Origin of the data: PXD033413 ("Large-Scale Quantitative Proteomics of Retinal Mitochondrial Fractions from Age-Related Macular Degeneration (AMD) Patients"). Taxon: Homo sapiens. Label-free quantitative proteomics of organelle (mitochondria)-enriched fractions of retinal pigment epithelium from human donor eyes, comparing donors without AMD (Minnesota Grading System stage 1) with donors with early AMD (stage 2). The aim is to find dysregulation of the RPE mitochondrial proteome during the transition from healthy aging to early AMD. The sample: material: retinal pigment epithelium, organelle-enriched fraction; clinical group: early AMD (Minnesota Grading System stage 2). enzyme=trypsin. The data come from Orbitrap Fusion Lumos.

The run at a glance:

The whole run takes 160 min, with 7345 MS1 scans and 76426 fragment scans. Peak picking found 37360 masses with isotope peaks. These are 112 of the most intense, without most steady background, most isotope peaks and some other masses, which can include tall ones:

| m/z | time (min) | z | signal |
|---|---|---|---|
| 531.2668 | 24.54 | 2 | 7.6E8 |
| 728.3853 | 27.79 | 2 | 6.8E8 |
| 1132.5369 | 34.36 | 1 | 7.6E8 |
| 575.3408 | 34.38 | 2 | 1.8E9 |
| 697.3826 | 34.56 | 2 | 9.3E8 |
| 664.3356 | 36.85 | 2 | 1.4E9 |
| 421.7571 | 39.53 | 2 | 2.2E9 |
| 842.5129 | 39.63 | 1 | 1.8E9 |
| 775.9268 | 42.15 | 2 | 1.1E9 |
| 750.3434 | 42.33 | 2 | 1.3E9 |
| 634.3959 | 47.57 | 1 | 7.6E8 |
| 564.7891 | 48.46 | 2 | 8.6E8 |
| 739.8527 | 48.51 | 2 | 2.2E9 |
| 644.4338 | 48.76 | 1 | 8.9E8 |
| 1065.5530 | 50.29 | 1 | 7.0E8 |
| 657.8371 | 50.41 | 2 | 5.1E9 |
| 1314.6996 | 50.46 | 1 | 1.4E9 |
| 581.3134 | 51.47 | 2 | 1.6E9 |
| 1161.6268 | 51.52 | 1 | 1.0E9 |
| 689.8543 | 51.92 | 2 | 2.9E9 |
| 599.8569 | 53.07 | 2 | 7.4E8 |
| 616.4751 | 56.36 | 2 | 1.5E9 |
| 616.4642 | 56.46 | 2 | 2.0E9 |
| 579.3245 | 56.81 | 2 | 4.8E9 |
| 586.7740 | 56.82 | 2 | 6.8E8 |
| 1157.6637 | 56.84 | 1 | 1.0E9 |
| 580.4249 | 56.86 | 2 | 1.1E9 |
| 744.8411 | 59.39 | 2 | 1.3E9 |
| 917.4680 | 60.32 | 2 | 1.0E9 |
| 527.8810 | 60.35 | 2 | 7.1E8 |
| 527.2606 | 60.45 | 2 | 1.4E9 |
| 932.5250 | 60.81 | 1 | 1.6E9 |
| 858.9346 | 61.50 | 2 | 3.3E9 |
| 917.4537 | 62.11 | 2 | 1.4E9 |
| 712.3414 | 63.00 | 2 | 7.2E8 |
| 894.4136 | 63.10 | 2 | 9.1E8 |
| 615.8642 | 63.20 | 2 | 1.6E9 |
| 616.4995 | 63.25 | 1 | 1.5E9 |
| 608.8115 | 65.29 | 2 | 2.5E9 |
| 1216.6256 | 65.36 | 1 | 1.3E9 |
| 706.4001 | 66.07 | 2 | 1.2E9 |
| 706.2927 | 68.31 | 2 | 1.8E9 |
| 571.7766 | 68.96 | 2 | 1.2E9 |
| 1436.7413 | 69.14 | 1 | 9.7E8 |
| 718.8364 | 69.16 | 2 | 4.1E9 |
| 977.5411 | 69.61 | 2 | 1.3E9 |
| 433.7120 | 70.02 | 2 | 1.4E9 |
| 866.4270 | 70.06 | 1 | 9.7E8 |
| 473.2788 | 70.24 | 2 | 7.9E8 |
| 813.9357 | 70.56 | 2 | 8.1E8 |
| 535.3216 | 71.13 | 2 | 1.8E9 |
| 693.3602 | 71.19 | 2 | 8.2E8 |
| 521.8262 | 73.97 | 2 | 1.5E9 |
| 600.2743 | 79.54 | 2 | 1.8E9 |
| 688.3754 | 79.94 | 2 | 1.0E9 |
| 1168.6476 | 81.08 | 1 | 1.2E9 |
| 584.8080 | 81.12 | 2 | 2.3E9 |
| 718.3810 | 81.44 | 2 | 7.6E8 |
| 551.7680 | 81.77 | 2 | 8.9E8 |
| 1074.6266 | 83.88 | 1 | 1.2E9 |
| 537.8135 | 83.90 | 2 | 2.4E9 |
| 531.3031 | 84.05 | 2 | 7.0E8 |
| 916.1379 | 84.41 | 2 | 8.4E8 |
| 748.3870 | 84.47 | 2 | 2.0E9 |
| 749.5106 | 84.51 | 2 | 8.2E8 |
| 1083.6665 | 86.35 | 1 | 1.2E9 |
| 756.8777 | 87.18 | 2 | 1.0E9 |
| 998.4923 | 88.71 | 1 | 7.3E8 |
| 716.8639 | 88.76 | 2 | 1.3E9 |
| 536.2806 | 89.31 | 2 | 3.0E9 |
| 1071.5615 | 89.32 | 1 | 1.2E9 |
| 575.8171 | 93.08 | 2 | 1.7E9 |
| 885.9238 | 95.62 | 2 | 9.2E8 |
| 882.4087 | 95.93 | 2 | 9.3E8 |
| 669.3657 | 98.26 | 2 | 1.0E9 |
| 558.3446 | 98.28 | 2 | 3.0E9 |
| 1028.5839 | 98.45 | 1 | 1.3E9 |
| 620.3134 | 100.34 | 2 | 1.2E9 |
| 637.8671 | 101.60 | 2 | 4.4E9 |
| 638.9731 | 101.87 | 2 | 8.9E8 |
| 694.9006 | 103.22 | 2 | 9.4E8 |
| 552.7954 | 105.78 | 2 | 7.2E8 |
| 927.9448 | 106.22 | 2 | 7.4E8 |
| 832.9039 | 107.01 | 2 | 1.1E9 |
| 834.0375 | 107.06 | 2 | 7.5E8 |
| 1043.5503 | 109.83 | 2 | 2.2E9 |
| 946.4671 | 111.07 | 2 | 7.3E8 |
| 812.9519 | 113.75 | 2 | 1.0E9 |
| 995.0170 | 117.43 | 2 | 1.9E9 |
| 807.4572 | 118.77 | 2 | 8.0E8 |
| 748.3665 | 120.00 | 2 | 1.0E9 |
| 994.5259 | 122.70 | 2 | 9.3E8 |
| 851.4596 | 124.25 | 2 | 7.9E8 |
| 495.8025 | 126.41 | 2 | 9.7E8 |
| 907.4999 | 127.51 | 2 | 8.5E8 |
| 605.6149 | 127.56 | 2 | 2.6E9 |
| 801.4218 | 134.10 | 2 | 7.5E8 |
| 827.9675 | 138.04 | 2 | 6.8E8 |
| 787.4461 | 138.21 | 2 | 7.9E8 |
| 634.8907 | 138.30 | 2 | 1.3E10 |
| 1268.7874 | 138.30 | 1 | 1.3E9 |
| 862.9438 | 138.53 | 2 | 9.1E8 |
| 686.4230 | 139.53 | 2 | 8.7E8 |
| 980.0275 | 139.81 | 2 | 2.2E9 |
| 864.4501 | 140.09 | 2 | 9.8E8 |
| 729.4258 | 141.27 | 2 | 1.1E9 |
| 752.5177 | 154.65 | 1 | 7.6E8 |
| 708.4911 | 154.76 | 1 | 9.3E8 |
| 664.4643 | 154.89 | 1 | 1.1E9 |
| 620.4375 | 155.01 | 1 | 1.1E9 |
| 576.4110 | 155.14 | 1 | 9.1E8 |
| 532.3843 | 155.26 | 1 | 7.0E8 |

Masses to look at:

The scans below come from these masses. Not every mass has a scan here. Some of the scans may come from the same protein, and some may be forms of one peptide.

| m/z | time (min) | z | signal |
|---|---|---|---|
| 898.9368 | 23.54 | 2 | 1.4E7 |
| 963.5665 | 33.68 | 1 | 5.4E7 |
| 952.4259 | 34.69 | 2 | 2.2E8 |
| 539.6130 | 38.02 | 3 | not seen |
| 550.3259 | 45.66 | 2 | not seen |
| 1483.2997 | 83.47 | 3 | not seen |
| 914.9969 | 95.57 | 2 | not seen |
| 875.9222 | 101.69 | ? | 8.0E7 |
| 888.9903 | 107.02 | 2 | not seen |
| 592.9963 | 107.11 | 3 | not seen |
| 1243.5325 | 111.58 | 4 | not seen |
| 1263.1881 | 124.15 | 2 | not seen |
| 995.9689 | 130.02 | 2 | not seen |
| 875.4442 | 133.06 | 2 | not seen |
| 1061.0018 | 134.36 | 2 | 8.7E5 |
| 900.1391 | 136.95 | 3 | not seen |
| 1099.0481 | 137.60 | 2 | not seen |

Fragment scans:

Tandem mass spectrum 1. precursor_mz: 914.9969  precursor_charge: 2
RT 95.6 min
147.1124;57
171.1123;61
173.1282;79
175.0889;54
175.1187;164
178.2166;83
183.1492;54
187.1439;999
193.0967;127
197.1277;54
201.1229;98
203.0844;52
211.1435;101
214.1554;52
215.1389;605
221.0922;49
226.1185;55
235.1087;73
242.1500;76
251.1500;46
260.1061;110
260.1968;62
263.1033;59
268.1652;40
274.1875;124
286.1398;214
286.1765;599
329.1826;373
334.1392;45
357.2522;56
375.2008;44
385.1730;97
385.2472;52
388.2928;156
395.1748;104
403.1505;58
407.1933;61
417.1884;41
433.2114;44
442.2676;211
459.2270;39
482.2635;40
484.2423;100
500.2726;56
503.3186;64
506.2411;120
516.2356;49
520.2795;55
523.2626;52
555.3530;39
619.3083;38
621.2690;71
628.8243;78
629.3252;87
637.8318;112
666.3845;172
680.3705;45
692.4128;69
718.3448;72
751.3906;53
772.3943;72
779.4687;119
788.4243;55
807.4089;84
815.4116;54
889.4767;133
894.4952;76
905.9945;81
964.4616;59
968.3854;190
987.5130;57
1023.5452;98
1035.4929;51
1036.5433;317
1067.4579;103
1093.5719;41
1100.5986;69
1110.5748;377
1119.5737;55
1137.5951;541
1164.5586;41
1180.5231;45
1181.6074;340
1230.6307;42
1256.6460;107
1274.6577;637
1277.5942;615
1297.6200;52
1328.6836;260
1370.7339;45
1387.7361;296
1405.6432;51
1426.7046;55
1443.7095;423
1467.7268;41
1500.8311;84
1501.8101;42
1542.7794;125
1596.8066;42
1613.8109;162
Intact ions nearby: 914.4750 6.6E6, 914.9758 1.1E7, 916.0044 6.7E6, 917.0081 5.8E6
Explained peaks: 175.1187 y1, 375.2008 y3, 788.4243 y7, 889.4767 y8, 1036.5433 y9, 1137.5951 y10, 1274.6577 y11, 637.8318 y11++, 1387.7361 y12, 1500.8311 y13, 201.1229 b2, 329.1826 b3, 442.2676 b4, 555.3530 b5, 692.4128 b6, 1119.5737 y10-H2O, 1256.6460 y11-H2O, 628.8243 y11-H2O++, 629.3252 y11-NH3++, 173.1282 a2, 905.9945 precursor-H2O++
Peptide call: SLQILHTFTNSVIAER - 99%
Protein: Cytochrome P450 4V2 (CYP4V2, Q6ZWL3)
Likely also present: TIAVDFASEDIYDKIK/2 at m/z 914.47, with 147.1124 y1, 215.1389 b2, 260.1968 y2, 286.1765 b3, 385.2472 b4, 388.2928 y3, 500.2726 b5, 503.3186 y4, 666.3845 y5, 779.4687 y6, 894.4952 y7, 1023.5452 y8, 1110.5748 y9, 1181.6074 y10, 1328.6836 y11, 1443.7095 y12, 1542.7794 y13, 1613.8109 y14

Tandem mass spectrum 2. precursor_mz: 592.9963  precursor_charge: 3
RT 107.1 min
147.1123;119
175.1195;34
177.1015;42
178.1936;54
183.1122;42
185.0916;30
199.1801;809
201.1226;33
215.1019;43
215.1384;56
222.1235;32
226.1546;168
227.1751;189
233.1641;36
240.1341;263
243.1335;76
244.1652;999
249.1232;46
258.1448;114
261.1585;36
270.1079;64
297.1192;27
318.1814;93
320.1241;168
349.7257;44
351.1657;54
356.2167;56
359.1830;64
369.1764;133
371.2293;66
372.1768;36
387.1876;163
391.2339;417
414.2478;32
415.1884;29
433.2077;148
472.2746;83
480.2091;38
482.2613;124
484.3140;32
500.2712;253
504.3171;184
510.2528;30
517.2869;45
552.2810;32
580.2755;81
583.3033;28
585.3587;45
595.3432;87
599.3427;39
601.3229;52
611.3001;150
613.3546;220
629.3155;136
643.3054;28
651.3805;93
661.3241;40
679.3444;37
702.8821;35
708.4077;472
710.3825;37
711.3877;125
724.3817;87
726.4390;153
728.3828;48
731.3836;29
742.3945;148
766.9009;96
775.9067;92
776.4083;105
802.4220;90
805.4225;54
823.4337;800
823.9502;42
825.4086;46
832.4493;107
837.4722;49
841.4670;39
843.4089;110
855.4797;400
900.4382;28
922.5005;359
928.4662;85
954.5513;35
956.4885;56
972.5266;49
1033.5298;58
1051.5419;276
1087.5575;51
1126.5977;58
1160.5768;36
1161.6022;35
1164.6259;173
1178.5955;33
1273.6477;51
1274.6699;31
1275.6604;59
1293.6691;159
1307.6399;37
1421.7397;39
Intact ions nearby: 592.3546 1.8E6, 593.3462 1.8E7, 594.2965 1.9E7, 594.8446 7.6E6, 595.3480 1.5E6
Explained peaks: 147.1123 y1, 244.1652 y2, 391.2339 y3, 504.3171 y4, 651.3805 y5, 708.4077 y6, 823.4337 y7, 922.5005 y8, 1051.5419 y9, 1164.6259 y10, 1293.6691 y11, 711.3877 y12++, 775.9067 y13++, 832.4493 y14++, 227.1751 b2, 356.2167 b3, 484.3140 b4, 613.3546 b5, 726.4390 b6, 855.4797 b7, 954.5513 b8, 1126.5977 b10, 226.1546 y2-H2O, 805.4225 y7-H2O, 1033.5298 y9-H2O, 1275.6604 y11-H2O, 766.9009 y13-H2O++, 595.3432 b5-H2O, 837.4722 b7-H2O, 199.1801 a2, 585.3587 a5, 215.1019 int. VD, 215.1384 int. IE-CO, 233.1641 int. FL-CO, 240.1341 int. EK-H2O, 243.1335 int. IE, 258.1448 int. EK, 261.1585 int. FL, 318.1814 int. GFL, 320.1241 int. DGF, 369.1764 int. EKE-H2O, 371.2293 int. IEK, 372.1768 int. EIE, 387.1876 int. EKE, 433.2077 int. DGFL, 500.2712 int. IEKE, 776.4083 y13++ M+1
Peptide call: IIEKEIEVDGFLFPK - 99%
Protein: Sterol 26-hydroxylase, mitochondrial (CYP27A1, Q02318)

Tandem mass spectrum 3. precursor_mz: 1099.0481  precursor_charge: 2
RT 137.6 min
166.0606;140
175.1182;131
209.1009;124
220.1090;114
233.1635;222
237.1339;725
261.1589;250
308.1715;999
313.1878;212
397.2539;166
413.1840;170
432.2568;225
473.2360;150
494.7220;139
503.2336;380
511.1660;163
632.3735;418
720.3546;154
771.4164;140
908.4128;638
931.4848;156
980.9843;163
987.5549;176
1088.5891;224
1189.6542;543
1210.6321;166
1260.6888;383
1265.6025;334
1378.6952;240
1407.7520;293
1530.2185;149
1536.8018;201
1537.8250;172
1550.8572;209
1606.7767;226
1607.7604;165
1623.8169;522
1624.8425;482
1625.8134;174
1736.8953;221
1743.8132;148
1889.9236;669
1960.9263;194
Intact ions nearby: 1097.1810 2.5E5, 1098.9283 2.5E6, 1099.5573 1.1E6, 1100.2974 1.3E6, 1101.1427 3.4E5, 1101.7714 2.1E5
Explained peaks: 397.2539 y3, 1265.6025 y10, 1378.6952 y11, 1606.7767 y13, 1889.9236 y15, 980.9843 y16++, 237.1339 b2, 308.1715 b3, 720.3546 b6, 413.1840 int. PWE
Peptide call: VHAPWEVLC[+57.0215]TYAEIMHIK - 90%
Protein: Anoctamin-6 (ANO6, Q4KMQ2)

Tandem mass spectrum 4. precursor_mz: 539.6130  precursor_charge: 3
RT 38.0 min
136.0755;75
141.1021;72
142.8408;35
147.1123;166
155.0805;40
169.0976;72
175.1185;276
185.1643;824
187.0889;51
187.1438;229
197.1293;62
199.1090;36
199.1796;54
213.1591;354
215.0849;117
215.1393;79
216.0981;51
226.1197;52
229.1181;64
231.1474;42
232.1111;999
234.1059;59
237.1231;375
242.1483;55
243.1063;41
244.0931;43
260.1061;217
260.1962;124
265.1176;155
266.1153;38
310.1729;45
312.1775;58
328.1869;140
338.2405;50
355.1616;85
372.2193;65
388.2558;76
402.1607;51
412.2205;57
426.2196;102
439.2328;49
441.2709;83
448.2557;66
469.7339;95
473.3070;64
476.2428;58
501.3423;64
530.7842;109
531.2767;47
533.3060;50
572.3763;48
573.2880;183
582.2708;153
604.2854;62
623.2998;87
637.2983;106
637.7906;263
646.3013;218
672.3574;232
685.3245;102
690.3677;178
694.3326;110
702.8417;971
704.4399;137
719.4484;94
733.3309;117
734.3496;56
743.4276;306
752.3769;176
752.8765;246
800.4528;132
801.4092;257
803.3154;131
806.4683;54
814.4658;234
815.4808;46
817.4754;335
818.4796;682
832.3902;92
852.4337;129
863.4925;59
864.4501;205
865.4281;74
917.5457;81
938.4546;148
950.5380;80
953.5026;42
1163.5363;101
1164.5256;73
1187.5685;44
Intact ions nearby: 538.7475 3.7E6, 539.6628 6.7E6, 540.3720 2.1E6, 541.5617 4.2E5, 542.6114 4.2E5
Explained peaks: 175.1185 y1, 312.1775 y2, 426.2196 y3, 573.2880 y4, 672.3574 y5, 801.4092 y6, 938.4546 y7, 469.7339 y7++, 1163.5363 y10, 582.2708 y10++, 646.3013 y11++, 702.8417 y12++, 752.3769 y13++, 213.1591 b2, 637.2983 y11-H2O++, 637.7906 y11-NH3++, 694.3326 y12-NH3++, 533.3060 b5-H2O, 185.1643 a2, 752.8765 y13++ M+1
Peptide call: IVLQN[-17.0265]GAHEVFNHR - 70%; other - 30%
Protein: Quinone oxidoreductase (CRYZ, Q08257), if the peptide is right

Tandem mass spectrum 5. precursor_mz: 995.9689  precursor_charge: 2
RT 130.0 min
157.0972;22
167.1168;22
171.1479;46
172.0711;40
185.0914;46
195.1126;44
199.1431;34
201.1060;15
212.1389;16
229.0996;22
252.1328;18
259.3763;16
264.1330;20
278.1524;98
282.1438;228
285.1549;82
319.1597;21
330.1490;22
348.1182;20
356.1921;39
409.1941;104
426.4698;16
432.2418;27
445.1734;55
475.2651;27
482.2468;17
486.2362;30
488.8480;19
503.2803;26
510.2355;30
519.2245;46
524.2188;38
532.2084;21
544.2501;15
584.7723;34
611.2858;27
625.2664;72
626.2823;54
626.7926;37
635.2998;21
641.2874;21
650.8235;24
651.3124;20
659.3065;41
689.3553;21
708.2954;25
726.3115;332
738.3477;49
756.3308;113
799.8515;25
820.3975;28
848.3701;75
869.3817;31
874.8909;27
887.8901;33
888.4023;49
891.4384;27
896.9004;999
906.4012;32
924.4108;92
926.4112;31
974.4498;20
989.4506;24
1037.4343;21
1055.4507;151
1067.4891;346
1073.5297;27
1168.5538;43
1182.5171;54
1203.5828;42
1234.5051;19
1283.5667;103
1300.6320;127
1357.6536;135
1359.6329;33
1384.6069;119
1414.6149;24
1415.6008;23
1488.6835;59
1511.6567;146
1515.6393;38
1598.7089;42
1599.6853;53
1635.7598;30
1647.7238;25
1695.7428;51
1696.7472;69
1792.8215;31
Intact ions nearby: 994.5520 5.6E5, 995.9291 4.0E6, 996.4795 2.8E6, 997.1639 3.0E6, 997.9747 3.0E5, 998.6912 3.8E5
Explained peaks: 278.1524 y2, 409.1941 y3, 524.2188 y4, 625.2664 y5, 738.3477 y6, 869.3817 y7, 1067.4891 y9, 1182.5171 y10, 1283.5667 y11, 1414.6149 y12, 1511.6567 y13, 756.3308 y13++, 799.8515 y14++, 1695.7428 y15, 848.3701 y15++, 896.9004 y16++, 199.1431 b2, 887.8901 y16-H2O++, 171.1479 a2, 157.0972 int. PS-CO, 167.1168 int. PP-CO, 185.0914 int. PS, 195.1126 int. PP, 201.1060 int. PM-CO, 229.0996 int. PM, 264.1330 int. PPS-H2O, 282.1438 int. PPS, 330.1490 int. PMT, 445.1734 int. PMTD, 510.2355 int. PPSPM, 611.2858 int. PPSPMT, 659.3065 int. PTMLTD, 1696.7472 y15 M+1
Peptide call: VVPPSPMTDPTMLTDMMK - 99%
Protein: ER membrane protein complex subunit 3 (EMC3, Q9P0I2)

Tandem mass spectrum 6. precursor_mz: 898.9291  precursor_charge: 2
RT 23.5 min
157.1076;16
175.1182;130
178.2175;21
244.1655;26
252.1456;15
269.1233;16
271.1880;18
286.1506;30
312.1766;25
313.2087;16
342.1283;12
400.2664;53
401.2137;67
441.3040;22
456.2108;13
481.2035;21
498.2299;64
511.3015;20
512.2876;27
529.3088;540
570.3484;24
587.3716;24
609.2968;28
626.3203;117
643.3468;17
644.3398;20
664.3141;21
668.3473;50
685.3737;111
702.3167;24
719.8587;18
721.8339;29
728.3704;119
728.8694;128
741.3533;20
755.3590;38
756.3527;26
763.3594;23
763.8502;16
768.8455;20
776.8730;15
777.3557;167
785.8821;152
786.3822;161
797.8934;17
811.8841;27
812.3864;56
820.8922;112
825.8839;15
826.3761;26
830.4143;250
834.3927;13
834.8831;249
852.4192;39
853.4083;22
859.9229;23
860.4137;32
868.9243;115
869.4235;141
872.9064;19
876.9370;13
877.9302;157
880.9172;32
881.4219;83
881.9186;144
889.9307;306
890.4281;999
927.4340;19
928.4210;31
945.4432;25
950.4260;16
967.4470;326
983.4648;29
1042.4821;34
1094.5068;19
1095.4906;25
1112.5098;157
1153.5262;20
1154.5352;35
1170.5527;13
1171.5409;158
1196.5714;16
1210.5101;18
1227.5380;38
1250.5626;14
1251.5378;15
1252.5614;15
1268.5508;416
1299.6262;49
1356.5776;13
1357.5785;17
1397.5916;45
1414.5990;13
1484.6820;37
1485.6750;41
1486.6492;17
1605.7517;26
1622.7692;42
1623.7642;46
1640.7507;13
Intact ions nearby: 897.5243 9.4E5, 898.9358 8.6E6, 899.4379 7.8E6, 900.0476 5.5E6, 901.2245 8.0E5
Explained peaks: 244.1655 y2, 400.2664 y3, 529.3088 y4, 644.3398 y5, 830.4143 y6, 945.4432 y7, 1171.5409 y9, 1299.6262 y10, 728.3704 y11++, 785.8821 y12++, 342.1283 b3, 498.2299 b4, 626.3203 b5, 852.4192 b7, 967.4470 b8, 1153.5262 b9, 1268.5508 b10, 1397.5916 b11, 777.3557 b12++, 825.8839 b13++, 511.3015 y4-H2O, 512.2876 y4-NH3, 927.4340 y7-H2O, 928.4210 y7-NH3, 719.8587 y11-NH3++, 776.8730 y12-H2O++, 481.2035 b4-NH3, 609.2968 b5-NH3, 950.4260 b8-NH3, 1251.5378 b10-NH3, 768.8455 b12-NH3++, 889.9307 precursor-H2O++, 286.1506 int. ER, 728.8694 y11++ M+1, 786.3822 y12++ M+1
Peptide call: PEDRKPEDWDERPK - 99%
Protein: Calnexin (CANX, P27824)

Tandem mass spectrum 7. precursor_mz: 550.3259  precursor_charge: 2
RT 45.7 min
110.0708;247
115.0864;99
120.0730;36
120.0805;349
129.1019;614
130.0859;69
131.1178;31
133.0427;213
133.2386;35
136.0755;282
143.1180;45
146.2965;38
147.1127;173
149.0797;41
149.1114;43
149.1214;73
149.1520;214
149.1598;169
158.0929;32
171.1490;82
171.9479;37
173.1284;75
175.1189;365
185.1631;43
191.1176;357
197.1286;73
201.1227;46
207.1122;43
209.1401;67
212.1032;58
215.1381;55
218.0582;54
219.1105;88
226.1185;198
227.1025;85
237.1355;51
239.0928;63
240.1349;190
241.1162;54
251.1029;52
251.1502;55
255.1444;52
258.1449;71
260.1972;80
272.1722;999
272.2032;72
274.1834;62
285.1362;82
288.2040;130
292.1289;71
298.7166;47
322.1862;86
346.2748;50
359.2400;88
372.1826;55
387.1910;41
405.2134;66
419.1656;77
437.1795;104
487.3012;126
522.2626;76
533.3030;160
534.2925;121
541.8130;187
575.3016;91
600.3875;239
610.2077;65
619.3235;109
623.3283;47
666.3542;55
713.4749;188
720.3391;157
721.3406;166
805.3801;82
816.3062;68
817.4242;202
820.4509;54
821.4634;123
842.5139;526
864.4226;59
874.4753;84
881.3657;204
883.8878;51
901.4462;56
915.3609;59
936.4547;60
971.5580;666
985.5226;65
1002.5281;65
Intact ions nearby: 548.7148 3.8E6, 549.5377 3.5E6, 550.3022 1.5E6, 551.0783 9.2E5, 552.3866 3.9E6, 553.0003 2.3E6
Explained peaks: 175.1189 y1, 288.2040 y2, 359.2400 y3, 487.3012 y4, 600.3875 y5, 713.4749 y6, 842.5139 y7, 971.5580 y8, 258.1449 b2, 387.1910 b3, 158.0929 y1-NH3, 240.1349 b2-H2O, 241.1162 b2-NH3, 541.8130 precursor-NH3++
Peptide call: KEELLQALR - 99%
Protein: Exonuclease 3'-5' domain-containing protein 2 (EXD2, Q9NVH0)

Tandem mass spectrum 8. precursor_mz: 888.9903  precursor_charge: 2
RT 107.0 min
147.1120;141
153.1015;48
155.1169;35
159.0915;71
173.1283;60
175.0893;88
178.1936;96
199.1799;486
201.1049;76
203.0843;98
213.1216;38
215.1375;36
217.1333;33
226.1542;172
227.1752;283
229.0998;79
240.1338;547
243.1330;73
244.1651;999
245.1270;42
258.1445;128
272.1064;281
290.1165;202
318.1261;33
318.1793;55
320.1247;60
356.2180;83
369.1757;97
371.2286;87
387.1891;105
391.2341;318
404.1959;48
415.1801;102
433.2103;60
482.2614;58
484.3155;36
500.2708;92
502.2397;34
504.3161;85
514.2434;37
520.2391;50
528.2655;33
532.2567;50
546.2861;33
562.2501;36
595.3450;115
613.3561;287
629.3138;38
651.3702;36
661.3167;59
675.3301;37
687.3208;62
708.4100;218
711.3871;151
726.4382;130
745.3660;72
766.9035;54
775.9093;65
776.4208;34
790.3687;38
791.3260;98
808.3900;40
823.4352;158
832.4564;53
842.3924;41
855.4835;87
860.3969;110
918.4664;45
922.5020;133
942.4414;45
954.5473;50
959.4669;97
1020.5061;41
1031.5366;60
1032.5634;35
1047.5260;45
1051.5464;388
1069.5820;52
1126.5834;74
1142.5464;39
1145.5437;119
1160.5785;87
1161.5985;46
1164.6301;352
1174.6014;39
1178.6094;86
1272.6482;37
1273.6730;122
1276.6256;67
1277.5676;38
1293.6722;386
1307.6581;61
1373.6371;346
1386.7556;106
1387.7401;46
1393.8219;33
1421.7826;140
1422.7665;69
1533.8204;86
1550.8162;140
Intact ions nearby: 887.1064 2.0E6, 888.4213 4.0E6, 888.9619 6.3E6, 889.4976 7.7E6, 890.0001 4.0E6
The same neutral mass as scan 2, at another charge and at about the same time. The peaks in common include scan 2's y7, y8, y9, y10, y11, y12++, y13++ and y14++.
Explained peaks: 147.1120 y1, 244.1651 y2, 391.2341 y3, 504.3161 y4, 708.4100 y6, 823.4352 y7, 922.5020 y8, 1051.5464 y9, 1164.6301 y10, 1293.6722 y11, 1421.7826 y12, 711.3871 y12++, 1550.8162 y13, 775.9093 y13++, 832.4564 y14++, 227.1752 b2, 356.2180 b3, 484.3155 b4, 613.3561 b5, 726.4382 b6, 855.4835 b7, 954.5473 b8, 1069.5820 b9, 1126.5834 b10, 1273.6730 b11, 1386.7556 b12, 1533.8204 b13, 226.1542 y2-H2O, 766.9035 y13-H2O++, 595.3450 b5-H2O, 199.1799 a2, 215.1375 int. IE-CO, 217.1333 int. FP-CO, 240.1338 int. EK-H2O, 243.1330 int. IE, 245.1270 int. FP, 258.1445 int. EK, 318.1793 int. GFL, 320.1247 int. DGF, 369.1757 int. EKE-H2O, 371.2286 int. IEK, 387.1891 int. EKE, 433.2103 int. DGFL, 500.2708 int. IEKE
Peptide call: IIEKEIEVDGFLFPK - 99%
Protein: Sterol 26-hydroxylase, mitochondrial (CYP27A1, Q02318)
Likely also present: AMSIPMWVDNVQC[+57.0215]PK/2 at m/z 888.41, with 203.0843 b2, 290.1165 b3, 404.1959 y3, 532.2567 y4, 745.3660 y6, 860.3969 y7, 959.4669 y8, 1145.5437 y9, 1373.6371 y11

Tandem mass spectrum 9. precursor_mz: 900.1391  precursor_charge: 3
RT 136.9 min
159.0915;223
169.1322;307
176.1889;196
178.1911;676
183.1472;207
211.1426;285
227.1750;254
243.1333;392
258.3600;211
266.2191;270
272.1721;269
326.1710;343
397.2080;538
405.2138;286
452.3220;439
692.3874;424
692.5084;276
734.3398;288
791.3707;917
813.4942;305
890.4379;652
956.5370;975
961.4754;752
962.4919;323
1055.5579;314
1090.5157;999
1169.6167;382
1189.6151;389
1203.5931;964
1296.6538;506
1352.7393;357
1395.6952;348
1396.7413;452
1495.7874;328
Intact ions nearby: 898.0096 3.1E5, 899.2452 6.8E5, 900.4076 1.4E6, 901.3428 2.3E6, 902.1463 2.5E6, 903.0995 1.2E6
Explained peaks: 734.3398 y7, 791.3707 y8, 890.4379 y9, 961.4754 y10, 1090.5157 y11, 1203.5931 y12, 452.3220 b4, 813.4942 b7, 1169.6167 b11, 1396.7413 b14, 1495.7874 b15, 183.1472 int. PL-CO, 211.1426 int. PL, 227.1750 int. LL, 243.1333 int. IE
Peptide call: KPLLPYTPGSDVAGVIEAVGD[-18.0106]NASAFK - 30%; KPLLPYTPGSDVAGVIEAVGDNAS[-18.0106]AFK - 5%; other - 65%
The doubt is over which residue is modified.
Protein: Quinone oxidoreductase (CRYZ, Q08257), if the peptide is right

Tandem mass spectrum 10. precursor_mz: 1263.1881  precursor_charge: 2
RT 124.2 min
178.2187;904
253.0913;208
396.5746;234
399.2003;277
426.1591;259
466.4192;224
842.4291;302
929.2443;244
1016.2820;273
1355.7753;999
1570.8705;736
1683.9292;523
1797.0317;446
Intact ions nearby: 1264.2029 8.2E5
Explained peaks: 399.2003 y3, 1355.7753 y12, 1570.8705 y14, 1683.9292 y15, 1797.0317 y16, 842.4291 b8, 426.1591 b4-H2O, 253.0913 int. HD
Peptide call: EGQELTALLNTPHIQALLLAHDK - 60%; other - 40%
Protein: Protein PALS1 (PALS1, Q8N3R9), if the peptide is right

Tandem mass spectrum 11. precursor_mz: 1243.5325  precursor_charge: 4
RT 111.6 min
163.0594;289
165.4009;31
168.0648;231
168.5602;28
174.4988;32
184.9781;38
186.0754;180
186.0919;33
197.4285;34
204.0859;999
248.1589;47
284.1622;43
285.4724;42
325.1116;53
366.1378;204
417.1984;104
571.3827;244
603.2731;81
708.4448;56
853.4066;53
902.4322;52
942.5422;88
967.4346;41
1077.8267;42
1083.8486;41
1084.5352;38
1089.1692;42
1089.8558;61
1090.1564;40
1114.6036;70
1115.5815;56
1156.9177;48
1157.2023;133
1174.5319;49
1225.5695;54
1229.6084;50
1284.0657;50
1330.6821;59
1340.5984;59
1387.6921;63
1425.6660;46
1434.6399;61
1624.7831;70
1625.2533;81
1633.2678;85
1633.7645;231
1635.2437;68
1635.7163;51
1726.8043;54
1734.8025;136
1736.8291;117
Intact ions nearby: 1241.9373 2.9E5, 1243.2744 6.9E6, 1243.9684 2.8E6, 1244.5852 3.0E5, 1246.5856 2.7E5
Explained peaks: 248.1589 y2, 571.3827 y5, 708.4448 y6, 942.5422 y8, 1114.6036 y10, 1229.6084 y11, 1330.6821 y12, 1387.6921 y13, 417.1984 b4, 603.2731 b5, 902.4322 b7, 284.1622 b3-H2O, 168.0648 HexNAc-2H2O, 186.0754 HexNAc-H2O, 204.0859 HexNAc, 366.1378 HexHexNAc, 1089.1692 Y0+++, 1633.2678 Y0++, 1734.8025 Y1++, 1633.7645 Y0++ M+1
Peptide call: TSLDWWITDKC[+57.0215]NMINGTDGDSFHPLITK carrying about 1705 Da of N-glycan of unsettled composition, taking the precursor as the M+1 isotope peak - 90%
Protein: Lysosome membrane protein 2 (SCARB2, Q14108)

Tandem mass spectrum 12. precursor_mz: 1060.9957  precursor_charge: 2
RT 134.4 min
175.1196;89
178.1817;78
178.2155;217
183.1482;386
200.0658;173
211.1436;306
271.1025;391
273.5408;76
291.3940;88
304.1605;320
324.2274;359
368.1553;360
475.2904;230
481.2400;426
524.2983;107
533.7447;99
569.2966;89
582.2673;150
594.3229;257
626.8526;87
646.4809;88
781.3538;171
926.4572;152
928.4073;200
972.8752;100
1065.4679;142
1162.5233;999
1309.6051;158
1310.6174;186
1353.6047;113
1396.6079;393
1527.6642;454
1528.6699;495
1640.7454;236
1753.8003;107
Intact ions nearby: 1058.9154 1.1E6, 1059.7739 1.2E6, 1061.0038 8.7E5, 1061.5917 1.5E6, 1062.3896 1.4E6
Explained peaks: 175.1196 y1, 304.1605 y2, 928.4073 y7, 1065.4679 y8, 1162.5233 y9, 1527.6642 y12, 1640.7454 y13, 200.0658 b2, 271.1025 b3, 368.1553 b4, 481.2400 b5, 594.3229 b6, 183.1482 int. PI-CO, 211.1436 int. PI, 324.2274 int. PII, 1528.6699 y12 M+1
Peptide call: [+27.9949]-NGAPIIMSFPHFYQADER - 90%
Protein: Lysosome membrane protein 2 (SCARB2, Q14108)

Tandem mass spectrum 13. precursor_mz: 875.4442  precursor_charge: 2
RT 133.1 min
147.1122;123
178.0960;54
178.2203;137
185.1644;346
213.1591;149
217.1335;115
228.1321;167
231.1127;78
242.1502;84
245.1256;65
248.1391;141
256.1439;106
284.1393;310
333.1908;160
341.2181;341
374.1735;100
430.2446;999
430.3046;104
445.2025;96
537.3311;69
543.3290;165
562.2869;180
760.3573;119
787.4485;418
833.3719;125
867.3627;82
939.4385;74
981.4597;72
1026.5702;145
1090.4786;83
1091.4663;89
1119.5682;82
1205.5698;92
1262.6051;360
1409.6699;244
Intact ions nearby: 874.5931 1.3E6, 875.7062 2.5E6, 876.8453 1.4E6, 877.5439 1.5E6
Explained peaks: 147.1122 y1, 333.1908 y2, 430.2446 y3, 543.3290 y4, 787.4485 y6, 1205.5698 y10, 1262.6051 y11, 1409.6699 y12, 213.1591 b2, 341.2181 b3, 760.3573 y13-H2O++, 185.1644 a2, 217.1335 int. PF-CO, 228.1321 int. VQ, 245.1256 int. PF, 256.1439 int. PW-CO, 284.1393 int. PW
Peptide call: IVQFGSTDDPFLPWK - 99%
Protein: Serine hydrolase RBBP9 (RBBP9, O75884)

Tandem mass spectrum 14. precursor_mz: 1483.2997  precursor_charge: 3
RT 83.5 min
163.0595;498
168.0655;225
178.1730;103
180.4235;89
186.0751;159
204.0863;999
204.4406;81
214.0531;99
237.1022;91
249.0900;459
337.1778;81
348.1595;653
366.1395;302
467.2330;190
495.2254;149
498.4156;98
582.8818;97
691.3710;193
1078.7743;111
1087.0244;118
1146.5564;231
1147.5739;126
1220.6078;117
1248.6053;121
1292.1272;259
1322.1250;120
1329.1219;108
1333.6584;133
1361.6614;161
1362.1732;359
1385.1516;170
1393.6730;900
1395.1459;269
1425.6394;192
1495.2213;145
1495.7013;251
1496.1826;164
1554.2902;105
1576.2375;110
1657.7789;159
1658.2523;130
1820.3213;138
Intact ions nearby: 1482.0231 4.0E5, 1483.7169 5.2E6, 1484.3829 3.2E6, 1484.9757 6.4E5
Explained peaks: none made
Peptide call: no reliable match

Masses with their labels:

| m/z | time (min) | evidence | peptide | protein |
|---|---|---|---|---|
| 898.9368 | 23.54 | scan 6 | PEDRKPEDWDERPK | CANX |
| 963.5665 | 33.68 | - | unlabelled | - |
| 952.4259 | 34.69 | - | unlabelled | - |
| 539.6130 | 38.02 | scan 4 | IVLQN[-17.0265]GAHEVFNHR (uncertain) | CRYZ, if the peptide is right |
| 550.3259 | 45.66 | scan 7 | KEELLQALR | EXD2 |
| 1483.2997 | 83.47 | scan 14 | unlabelled | - |
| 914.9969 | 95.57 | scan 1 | SLQILHTFTNSVIAER | CYP4V2 |
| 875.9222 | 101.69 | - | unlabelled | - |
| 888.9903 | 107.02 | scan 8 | IIEKEIEVDGFLFPK | CYP27A1 |
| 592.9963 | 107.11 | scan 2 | IIEKEIEVDGFLFPK | CYP27A1 |
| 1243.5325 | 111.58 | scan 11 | TSLDWWITDKC[+57.0215]NMINGTDGDSFHPLITK carrying about 1705 Da of N-glycan of unsettled composition, taking the precursor as the M+1 isotope peak | SCARB2 |
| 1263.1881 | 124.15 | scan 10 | EGQELTALLNTPHIQALLLAHDK (uncertain) | PALS1, if the peptide is right |
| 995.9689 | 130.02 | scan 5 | VVPPSPMTDPTMLTDMMK | EMC3 |
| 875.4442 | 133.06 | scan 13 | IVQFGSTDDPFLPWK | RBBP9 |
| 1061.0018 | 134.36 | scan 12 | [+27.9949]-NGAPIIMSFPHFYQADER | SCARB2 |
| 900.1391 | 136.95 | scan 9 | KPLLPYTPGSDVAGVIEAVGD[-18.0106]NASAFK (only a guess) | CRYZ, if the peptide is right |
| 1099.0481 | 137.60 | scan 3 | VHAPWEVLC[+57.0215]TYAEIMHIK | ANO6 |

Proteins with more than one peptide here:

- Scans 11 and 12: 2 peptides of Lysosome membrane protein 2 (SCARB2, Q14108). These scans cover residues 235-262 and 331-348 of its 478 residues.